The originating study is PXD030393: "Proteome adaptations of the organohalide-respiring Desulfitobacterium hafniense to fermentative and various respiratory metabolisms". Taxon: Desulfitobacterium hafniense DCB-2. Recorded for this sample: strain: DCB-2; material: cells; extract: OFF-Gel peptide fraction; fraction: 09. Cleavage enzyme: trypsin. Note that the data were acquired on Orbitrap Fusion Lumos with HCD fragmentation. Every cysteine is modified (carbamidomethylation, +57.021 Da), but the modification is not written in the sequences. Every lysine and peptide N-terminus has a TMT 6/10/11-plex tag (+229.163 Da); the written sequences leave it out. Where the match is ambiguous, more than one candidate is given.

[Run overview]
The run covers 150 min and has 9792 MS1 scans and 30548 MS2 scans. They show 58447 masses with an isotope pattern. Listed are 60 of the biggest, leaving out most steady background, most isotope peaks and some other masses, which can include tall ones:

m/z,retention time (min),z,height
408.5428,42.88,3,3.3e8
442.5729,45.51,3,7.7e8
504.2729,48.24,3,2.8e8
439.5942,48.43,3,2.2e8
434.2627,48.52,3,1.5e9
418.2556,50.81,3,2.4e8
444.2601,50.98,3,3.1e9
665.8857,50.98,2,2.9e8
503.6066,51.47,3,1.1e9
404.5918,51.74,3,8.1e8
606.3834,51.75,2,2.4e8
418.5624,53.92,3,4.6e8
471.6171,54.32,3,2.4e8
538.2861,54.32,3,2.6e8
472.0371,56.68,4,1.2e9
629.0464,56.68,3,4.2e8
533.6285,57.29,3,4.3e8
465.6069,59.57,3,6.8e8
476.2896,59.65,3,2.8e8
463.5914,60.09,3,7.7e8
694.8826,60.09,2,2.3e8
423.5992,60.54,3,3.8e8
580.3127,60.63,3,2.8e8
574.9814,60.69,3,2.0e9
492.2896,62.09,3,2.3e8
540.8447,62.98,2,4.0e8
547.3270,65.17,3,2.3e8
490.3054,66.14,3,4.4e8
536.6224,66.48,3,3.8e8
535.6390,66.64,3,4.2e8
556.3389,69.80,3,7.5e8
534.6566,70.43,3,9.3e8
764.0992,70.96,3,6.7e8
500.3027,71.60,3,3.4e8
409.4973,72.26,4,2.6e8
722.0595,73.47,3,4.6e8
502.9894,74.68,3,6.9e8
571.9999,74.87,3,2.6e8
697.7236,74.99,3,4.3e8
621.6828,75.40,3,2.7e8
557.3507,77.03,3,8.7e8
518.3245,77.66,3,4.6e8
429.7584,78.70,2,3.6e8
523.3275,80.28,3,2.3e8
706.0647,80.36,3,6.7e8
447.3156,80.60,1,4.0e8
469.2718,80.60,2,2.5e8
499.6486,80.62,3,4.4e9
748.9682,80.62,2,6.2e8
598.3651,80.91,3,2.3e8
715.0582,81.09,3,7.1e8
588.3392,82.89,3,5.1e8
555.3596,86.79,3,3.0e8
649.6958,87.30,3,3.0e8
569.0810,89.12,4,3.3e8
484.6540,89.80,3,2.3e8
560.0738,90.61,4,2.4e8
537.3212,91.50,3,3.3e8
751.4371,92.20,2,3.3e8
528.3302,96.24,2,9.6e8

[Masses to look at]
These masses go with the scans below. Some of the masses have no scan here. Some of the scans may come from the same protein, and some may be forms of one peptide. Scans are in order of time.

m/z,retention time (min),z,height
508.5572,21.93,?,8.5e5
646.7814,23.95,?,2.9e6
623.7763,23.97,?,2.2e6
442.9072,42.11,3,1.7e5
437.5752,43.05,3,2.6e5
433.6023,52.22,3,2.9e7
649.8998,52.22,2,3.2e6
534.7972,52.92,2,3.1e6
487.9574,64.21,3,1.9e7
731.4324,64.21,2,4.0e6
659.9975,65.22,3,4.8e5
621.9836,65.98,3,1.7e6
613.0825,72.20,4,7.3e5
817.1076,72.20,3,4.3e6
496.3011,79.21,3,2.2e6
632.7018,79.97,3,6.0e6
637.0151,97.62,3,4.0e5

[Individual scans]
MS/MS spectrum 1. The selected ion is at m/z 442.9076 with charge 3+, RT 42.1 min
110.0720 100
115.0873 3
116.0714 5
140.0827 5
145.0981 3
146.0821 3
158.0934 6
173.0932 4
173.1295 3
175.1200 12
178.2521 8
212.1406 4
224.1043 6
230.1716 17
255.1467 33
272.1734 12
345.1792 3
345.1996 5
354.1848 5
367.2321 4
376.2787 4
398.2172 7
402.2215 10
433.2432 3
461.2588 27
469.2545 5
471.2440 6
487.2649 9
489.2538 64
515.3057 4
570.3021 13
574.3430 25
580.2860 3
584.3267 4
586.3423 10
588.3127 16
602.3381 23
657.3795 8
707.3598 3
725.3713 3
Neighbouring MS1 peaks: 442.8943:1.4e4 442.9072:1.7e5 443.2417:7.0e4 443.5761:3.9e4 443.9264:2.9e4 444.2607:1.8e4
Likeliest peptide: not identified

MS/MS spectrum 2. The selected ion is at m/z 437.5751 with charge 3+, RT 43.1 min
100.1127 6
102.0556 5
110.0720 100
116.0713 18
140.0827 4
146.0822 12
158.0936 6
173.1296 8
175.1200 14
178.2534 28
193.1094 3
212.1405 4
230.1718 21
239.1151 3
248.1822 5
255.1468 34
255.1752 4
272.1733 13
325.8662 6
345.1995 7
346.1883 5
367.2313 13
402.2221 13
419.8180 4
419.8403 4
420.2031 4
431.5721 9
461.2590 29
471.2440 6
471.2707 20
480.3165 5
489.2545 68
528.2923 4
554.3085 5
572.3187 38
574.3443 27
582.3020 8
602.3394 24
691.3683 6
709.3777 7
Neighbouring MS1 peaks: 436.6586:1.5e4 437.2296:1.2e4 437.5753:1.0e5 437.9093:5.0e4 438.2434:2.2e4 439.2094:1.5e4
Likeliest peptide: DGSIHTAQPR
Match probability: 0.99
From: Transcriptional regulator, TetR family (Dhaf_1380, B8G2B8)
Peak identities:
* 110.0720 = immonium H
* 158.0936 = y(1)-NH3
* 175.1200 = y(1)
* 230.1718 = tag ion
* 239.1151 = internal HT
* 255.1468 = y(2)-NH3
* 272.1733 = y(2)
* 345.1995 = b(1)
* 346.1883 = y(6)-H2O²⁺
* 402.2221 = b(2)
* 431.5721 = prec-H2O³⁺
* 461.2590 = a(3)
* 471.2440 = b(3)-H2O
* 471.2707 = y(4)
* 489.2545 = b(3)
* 554.3085 = y(5)-H2O
* 572.3187 = y(5)
* 574.3443 = a(4)
* 602.3394 = b(4)
* 691.3683 = y(6)-H2O
* 709.3777 = y(6)

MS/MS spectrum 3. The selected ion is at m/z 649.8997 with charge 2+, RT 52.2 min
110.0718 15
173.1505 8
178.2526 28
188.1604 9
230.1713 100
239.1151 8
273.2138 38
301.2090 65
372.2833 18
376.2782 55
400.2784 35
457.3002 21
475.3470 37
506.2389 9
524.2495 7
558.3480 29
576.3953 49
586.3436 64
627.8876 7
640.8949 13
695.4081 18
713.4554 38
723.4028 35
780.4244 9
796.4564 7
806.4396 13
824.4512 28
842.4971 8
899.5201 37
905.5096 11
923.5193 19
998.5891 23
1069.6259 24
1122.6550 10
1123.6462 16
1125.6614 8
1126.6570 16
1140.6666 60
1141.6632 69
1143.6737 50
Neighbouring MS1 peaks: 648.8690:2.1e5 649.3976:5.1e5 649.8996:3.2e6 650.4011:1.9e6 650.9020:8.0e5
Likeliest peptide: AVGEHTVK
Match probability: 0.99
From: YbbR family protein (Dhaf_0833, B8FX10)
Peak identities:
* 110.0718 = immonium H
* 230.1713 = tag ion
* 239.1151 = internal HT
* 273.2138 = a(1)
* 301.2090 = b(1)
* 372.2833 = a(2)
* 376.2782 = y(1)
* 400.2784 = b(2)
* 457.3002 = b(3)
* 475.3470 = y(2)
* 558.3480 = a(4)
* 576.3953 = y(3)
* 586.3436 = b(4)
* 640.8949 = prec-H2O²⁺
* 695.4081 = a(5)
* 713.4554 = y(4)
* 723.4028 = b(5)
* 796.4564 = a(6)
* 806.4396 = b(6)-H2O
* 824.4512 = b(6)
* 842.4971 = y(5)
* 899.5201 = y(6)
* 905.5096 = b(7)-H2O
* 923.5193 = b(7)
* 998.5891 = y(7)

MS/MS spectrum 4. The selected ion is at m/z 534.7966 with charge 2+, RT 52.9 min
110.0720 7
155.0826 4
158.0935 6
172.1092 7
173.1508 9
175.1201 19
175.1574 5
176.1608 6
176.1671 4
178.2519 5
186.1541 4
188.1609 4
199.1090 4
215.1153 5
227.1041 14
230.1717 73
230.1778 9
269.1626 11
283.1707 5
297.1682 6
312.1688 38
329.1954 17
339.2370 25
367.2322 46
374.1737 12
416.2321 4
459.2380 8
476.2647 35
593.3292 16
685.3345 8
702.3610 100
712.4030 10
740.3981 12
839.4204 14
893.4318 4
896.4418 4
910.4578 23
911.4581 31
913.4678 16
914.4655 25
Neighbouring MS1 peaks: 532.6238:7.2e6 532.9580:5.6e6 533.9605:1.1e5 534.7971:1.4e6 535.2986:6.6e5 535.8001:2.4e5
Likeliest peptide: HPEFPGR
Match probability: 0.95
From: Nitrilase/cyanide hydratase and apolipoprotein N-acyltransferase (Dhaf_0304, B8G0V2)
Peak identities:
* 110.0720 = immonium H
* 155.0826 = internal PG
* 158.0935 = y(1)-NH3
* 175.1201 = y(1)
* 199.1090 = internal PE-CO
* 215.1153 = y(2)-NH3
* 227.1041 = internal PE
* 230.1717 = tag ion
* 312.1688 = y(3)-NH3
* 329.1954 = y(3)
* 339.2370 = a(1)
* 367.2322 = b(1)
* 374.1737 = internal PEF
* 459.2380 = y(4)-NH3
* 476.2647 = y(4)
* 593.3292 = b(3)
* 685.3345 = y(6)-NH3
* 702.3610 = y(6)
* 712.4030 = a(4)
* 740.3981 = b(4)

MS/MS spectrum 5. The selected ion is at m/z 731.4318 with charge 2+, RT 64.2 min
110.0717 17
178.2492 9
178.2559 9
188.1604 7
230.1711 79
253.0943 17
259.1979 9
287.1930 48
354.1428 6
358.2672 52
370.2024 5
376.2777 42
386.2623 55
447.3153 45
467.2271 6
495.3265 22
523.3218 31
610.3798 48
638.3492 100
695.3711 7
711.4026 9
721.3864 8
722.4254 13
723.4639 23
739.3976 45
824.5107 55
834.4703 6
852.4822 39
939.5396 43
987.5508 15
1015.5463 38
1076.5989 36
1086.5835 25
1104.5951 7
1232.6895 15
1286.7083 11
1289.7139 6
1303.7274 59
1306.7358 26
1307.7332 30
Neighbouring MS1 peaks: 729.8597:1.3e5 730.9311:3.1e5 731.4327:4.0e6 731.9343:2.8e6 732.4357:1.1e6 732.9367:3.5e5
Likeliest peptide: GVHDTLYAK
Match probability: 0.99
From: DUF554 domain-containing protein (Dhaf_4952, B8G0K8)
Peak identities:
* 110.0717 = immonium H
* 230.1711 = tag ion
* 253.0943 = internal HD
* 259.1979 = a(1)
* 287.1930 = b(1)
* 354.1428 = internal HDT
* 358.2672 = a(2)
* 370.2024 = b(5)²⁺
* 376.2777 = y(1)
* 386.2623 = b(2)
* 447.3153 = y(2)
* 467.2271 = internal HDTL
* 495.3265 = a(3)
* 523.3218 = b(3)
* 610.3798 = y(3)
* 638.3492 = b(4)
* 711.4026 = a(5)
* 721.3864 = b(5)-H2O
* 722.4254 = prec-H2O²⁺
* 723.4639 = y(4)
* 739.3976 = b(5)
* 824.5107 = y(5)
* 834.4703 = b(6)-H2O
* 852.4822 = b(6)
* 939.5396 = y(6)
* 987.5508 = a(7)
* 1015.5463 = b(7)
* 1076.5989 = y(7)
* 1086.5835 = b(8)

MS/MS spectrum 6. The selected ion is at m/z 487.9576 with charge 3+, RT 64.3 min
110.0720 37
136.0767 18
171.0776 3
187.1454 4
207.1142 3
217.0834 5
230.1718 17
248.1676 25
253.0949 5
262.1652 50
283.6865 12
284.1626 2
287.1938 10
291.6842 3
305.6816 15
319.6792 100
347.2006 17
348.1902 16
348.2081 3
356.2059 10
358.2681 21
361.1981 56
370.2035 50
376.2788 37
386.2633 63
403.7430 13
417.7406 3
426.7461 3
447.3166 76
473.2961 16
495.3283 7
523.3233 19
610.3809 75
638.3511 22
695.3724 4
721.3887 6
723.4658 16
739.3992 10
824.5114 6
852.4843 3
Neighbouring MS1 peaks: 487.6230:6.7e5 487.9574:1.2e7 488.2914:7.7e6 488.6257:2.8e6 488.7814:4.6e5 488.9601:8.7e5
Same neutral mass as scan 5, in a different charge state and at about the same time. The peaks in common include scan 5's b(5), b(5)²⁺, b(6), y(1), y(2), y(3), y(4) and y(5).
Likeliest peptide: GVHDTLYAK
Match probability: 0.99
From: DUF554 domain-containing protein (Dhaf_4952, B8G0K8)
Peak identities:
* 110.0720 = immonium H
* 136.0767 = immonium Y
* 217.0834 = internal DT
* 230.1718 = tag ion
* 253.0949 = internal HD
* 262.1652 = b(3)²⁺
* 287.1938 = b(1)
* 319.6792 = b(4)²⁺
* 358.2681 = a(2)
* 361.1981 = b(5)-H2O²⁺
* 370.2035 = b(5)²⁺
* 376.2788 = y(1)
* 386.2633 = b(2)
* 417.7406 = b(6)-H2O²⁺
* 426.7461 = b(6)²⁺
* 447.3166 = y(2)
* 495.3283 = a(3)
* 523.3233 = b(3)
* 610.3809 = y(3)
* 638.3511 = b(4)
* 721.3887 = b(5)-H2O
* 723.4658 = y(4)
* 739.3992 = b(5)
* 824.5114 = y(5)
* 852.4843 = b(6)

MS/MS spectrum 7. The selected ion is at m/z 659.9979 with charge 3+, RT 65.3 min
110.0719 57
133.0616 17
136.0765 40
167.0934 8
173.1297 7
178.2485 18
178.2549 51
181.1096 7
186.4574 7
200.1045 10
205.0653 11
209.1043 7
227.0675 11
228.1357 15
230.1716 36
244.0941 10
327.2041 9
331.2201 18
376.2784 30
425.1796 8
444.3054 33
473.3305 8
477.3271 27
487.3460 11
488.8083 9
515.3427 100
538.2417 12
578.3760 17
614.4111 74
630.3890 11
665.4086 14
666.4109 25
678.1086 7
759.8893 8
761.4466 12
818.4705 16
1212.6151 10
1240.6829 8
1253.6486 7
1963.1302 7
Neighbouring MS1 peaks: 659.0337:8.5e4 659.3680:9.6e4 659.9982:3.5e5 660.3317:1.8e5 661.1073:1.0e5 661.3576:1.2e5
Likeliest peptide: TIAVM(ox)GYGSQGHAQAQN
Match probability: 0.99
From: Ketol-acid reductoisomerase (NADP(+)) (ilvC, B8FU98)
Peak identities:
* 110.0719 = immonium H
* 133.0616 = y(1)
* 136.0765 = immonium Y
* 181.1096 = internal HA-CO
* 200.1045 = internal AQ
* 205.0653 = internal M(ox)G
* 209.1043 = internal HA
* 230.1716 = tag ion
* 244.0941 = y(2)-NH3
* 331.2201 = b(1)
* 444.3054 = b(2)
* 487.3460 = a(3)
* 515.3427 = b(3)
* 614.4111 = b(4)
* 759.8893 = b(13)²⁺
* 761.4466 = b(5)
* 818.4705 = b(6)
* 1253.6486 = b(10)

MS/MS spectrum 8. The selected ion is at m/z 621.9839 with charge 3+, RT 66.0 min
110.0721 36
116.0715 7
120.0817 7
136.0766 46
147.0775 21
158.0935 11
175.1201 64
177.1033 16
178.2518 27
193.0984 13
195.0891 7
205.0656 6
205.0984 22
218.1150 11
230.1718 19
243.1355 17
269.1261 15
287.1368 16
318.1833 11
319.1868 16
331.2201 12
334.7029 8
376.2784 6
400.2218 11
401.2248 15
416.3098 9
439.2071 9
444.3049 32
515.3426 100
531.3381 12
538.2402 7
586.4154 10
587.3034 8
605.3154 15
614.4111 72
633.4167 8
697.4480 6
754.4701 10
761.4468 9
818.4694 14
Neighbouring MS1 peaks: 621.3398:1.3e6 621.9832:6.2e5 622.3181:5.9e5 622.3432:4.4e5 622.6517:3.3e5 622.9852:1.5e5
Relative to scan 7, this peptide measures about 114.04 Da lighter. The peaks in common include scan 7's b(1), b(2), b(3), b(4), b(5) and b(6).
Likeliest peptide: TIAVM(ox)GYGSQGHAQAQ
Match probability: 0.99
From: Ketol-acid reductoisomerase (NADP(+)) (ilvC, B8FU98)
Peak identities:
* 110.0721 = immonium H
* 136.0766 = immonium Y
* 147.0775 = y(1)
* 195.0891 = internal GH
* 205.0656 = internal M(ox)G
* 218.1150 = y(2)
* 230.1718 = tag ion
* 269.1261 = y(5)-NH3²⁺
* 331.2201 = b(1)
* 416.3098 = a(2)
* 444.3049 = b(2)
* 515.3426 = b(3)
* 586.4154 = a(4)
* 614.4111 = b(4)
* 697.4480 = b(5)-CH4SO
* 754.4701 = b(6)-CH4SO
* 761.4468 = b(5)
* 818.4694 = b(6)

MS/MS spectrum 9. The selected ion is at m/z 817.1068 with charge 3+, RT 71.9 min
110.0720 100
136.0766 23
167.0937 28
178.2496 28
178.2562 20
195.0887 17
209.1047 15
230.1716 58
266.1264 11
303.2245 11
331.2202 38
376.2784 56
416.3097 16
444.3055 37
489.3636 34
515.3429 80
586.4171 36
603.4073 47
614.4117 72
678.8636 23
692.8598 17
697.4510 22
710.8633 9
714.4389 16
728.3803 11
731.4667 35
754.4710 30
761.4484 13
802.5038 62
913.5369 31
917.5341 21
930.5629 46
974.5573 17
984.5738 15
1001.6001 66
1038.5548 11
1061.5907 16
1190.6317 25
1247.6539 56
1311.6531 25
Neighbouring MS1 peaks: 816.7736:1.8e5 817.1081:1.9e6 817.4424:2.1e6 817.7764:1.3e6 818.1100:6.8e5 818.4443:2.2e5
Compared with scan 7, the neutral mass is about 471.33 Da heavier. Recurring here: that scan's b(1), b(2), b(3), b(4) and b(5).
Likeliest peptide: TIAVM(ox)GYGSQ(deam)GHAQAQNLK
Match probability: 0.95
From: Ketol-acid reductoisomerase (NADP(+)) (ilvC, B8FU98)
Peak identities:
* 110.0720 = immonium H
* 136.0766 = immonium Y
* 167.0937 = internal GH-CO
* 195.0887 = internal GH
* 209.1047 = internal HA
* 230.1716 = tag ion
* 266.1264 = internal GHA
* 303.2245 = a(1)
* 331.2202 = b(1)
* 376.2784 = y(1)
* 416.3097 = a(2)
* 444.3055 = b(2)
* 489.3636 = y(2)
* 515.3429 = b(3)
* 586.4171 = a(4)
* 603.4073 = y(3)
* 614.4117 = b(4)
* 697.4510 = b(5)-CH4SO
* 714.4389 = y(4)-NH3
* 731.4667 = y(4)
* 754.4710 = b(6)-CH4SO
* 761.4484 = b(5)
* 802.5038 = y(5)
* 913.5369 = y(6)-NH3
* 917.5341 = b(7)-CH4SO
* 930.5629 = y(6)
* 974.5573 = b(8)-CH4SO
* 984.5738 = y(7)-NH3
* 1001.6001 = y(7)
* 1038.5548 = b(8)
* 1061.5907 = b(9)-CH4SO
* 1190.6317 = b(10)-CH4SO
* 1247.6539 = b(11)-CH4SO
* 1311.6531 = b(11)

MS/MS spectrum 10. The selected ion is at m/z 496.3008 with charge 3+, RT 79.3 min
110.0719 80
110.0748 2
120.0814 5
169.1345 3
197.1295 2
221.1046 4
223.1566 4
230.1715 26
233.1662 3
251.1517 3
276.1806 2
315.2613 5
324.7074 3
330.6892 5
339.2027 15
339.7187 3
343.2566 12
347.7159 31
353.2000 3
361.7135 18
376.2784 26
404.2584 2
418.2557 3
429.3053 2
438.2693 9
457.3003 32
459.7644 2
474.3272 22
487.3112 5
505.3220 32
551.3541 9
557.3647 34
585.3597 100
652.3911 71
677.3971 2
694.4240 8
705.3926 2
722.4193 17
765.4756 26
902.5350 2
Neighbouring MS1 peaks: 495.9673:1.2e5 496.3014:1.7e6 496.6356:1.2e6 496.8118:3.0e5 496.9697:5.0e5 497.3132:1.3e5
Likeliest peptide: LNQHLFEK
Match probability: 0.99
From: Diguanylate cyclase/phosphodiesterase with PAS/PAC sensor(S) (Dhaf_2313, B8FTB0)
Peak identities:
* 110.0719 = immonium H
* 120.0814 = immonium F
* 223.1566 = internal HL-CO
* 230.1715 = tag ion
* 251.1517 = internal HL
* 315.2613 = a(1)
* 343.2566 = b(1)
* 353.2000 = b(4)-NH3²⁺
* 361.7135 = b(4)²⁺
* 376.2784 = y(1)
* 418.2557 = b(5)²⁺
* 429.3053 = a(2)
* 457.3003 = b(2)
* 487.3112 = y(2)-H2O
* 505.3220 = y(2)
* 557.3647 = a(3)
* 585.3597 = b(3)
* 652.3911 = y(3)
* 694.4240 = a(4)
* 705.3926 = b(4)-NH3
* 722.4193 = b(4)
* 765.4756 = y(4)
* 902.5350 = y(5)

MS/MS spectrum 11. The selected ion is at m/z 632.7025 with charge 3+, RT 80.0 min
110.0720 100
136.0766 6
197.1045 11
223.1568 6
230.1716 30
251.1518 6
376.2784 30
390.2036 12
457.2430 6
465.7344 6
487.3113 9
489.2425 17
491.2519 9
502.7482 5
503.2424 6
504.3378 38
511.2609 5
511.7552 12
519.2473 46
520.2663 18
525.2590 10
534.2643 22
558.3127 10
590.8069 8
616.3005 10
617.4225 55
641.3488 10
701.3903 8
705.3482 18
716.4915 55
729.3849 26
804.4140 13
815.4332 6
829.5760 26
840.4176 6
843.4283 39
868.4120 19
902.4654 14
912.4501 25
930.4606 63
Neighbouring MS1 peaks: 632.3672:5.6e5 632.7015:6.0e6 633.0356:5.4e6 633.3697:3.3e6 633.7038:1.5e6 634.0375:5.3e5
Likeliest peptide: CEPLNSHLVLQK
Match probability: 0.99
From: Uncharacterized protein (Dhaf_3302, B8G2H0)
Peak identities:
* 110.0720 = immonium H
* 223.1568 = internal HL-CO
* 230.1716 = tag ion
* 251.1518 = internal HL
* 376.2784 = y(1)
* 390.2036 = b(1)
* 487.3113 = y(2)-NH3
* 491.2519 = a(2)
* 504.3378 = y(2)
* 519.2473 = b(2)
* 525.2590 = b(7)-H2O²⁺
* 534.2643 = b(7)²⁺
* 590.8069 = b(8)²⁺
* 616.3005 = b(3)
* 617.4225 = y(3)
* 701.3903 = a(4)
* 716.4915 = y(4)
* 729.3849 = b(4)
* 815.4332 = a(5)
* 829.5760 = y(5)
* 843.4283 = b(5)
* 902.4654 = a(6)
* 912.4501 = b(6)-H2O
* 930.4606 = b(6)

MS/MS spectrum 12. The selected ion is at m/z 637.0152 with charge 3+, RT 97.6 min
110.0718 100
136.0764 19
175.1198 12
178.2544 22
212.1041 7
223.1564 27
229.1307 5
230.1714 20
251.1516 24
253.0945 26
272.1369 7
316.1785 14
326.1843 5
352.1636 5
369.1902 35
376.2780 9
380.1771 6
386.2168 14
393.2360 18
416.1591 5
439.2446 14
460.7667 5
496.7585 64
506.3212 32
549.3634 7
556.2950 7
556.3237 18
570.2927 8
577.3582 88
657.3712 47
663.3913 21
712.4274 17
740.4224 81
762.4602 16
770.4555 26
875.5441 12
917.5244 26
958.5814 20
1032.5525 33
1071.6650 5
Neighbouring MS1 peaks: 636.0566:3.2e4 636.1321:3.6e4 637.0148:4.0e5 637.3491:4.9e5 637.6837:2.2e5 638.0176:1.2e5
Likeliest peptide: YLAYHDFLTGLPNR
Match probability: 0.99
From: Diguanylate cyclase/phosphodiesterase with PAS/PAC sensor(S) (Dhaf_2313, B8FTB0)
Peak identities:
* 110.0718 = immonium H
* 136.0764 = immonium Y
* 175.1198 = y(1)
* 212.1041 = internal PN
* 230.1714 = tag ion
* 253.0945 = internal HD
* 272.1369 = y(2)-NH3
* 369.1902 = y(3)-NH3
* 386.2168 = y(3)
* 393.2360 = b(1)
* 416.1591 = internal YHD
* 439.2446 = b(5)²⁺
* 496.7585 = b(6)²⁺
* 506.3212 = b(2)
* 549.3634 = a(3)
* 556.3237 = y(5)
* 570.2927 = b(7)²⁺
* 577.3582 = b(3)
* 657.3712 = y(6)
* 712.4274 = a(4)
* 740.4224 = b(4)
* 770.4555 = y(7)
* 917.5244 = y(8)
* 1032.5525 = y(9)

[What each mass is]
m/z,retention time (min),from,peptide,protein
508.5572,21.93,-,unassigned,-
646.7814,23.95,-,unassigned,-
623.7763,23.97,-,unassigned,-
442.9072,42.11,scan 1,unassigned,-
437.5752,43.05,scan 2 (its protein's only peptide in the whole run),DGSIHTAQPR,"Transcriptional regulator, TetR family (B8G2B8) (rests on one peptide)"
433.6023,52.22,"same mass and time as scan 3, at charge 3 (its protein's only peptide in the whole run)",AVGEHTVK,YbbR family protein (B8FX10) (rests on one peptide)
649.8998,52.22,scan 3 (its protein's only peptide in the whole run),AVGEHTVK,YbbR family protein (B8FX10) (rests on one peptide)
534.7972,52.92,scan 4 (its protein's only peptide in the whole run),HPEFPGR,Nitrilase/cyanide hydratase and apolipoprotein N-acyltransferase (B8G0V2) (rests on one peptide)
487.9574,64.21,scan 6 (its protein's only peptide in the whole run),GVHDTLYAK,DUF554 domain-containing protein (B8G0K8) (rests on one peptide)
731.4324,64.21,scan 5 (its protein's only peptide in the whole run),GVHDTLYAK,DUF554 domain-containing protein (B8G0K8) (rests on one peptide)
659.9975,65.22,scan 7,TIAVM(ox)GYGSQGHAQAQN,ilvC
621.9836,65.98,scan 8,TIAVM(ox)GYGSQGHAQAQ,ilvC
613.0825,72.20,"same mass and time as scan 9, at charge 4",TIAVM(ox)GYGSQ(deam)GHAQAQNLK,ilvC
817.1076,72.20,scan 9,TIAVM(ox)GYGSQ(deam)GHAQAQNLK,ilvC
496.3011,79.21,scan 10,LNQHLFEK,Diguanylate cyclase/phosphodiesterase with PAS/PAC sensor(S) (B8FTB0)
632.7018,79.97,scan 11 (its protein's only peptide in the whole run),CEPLNSHLVLQK,Uncharacterized protein (B8G2H0) (rests on one peptide)
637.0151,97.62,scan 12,YLAYHDFLTGLPNR,Diguanylate cyclase/phosphodiesterase with PAS/PAC sensor(S) (B8FTB0)

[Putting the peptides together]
- Scans 7, 8 and 9: 3 peptides of Ketol-acid reductoisomerase (NADP(+)) (ilvC, B8FU98). These scans cover residues 19-37 of its 333 residues.
- Scans 10 and 12: 2 peptides of Diguanylate cyclase/phosphodiesterase with PAS/PAC sensor(S) (Dhaf_2313, B8FTB0). These scans cover residues 490-497 and 553-566 of its 981 residues.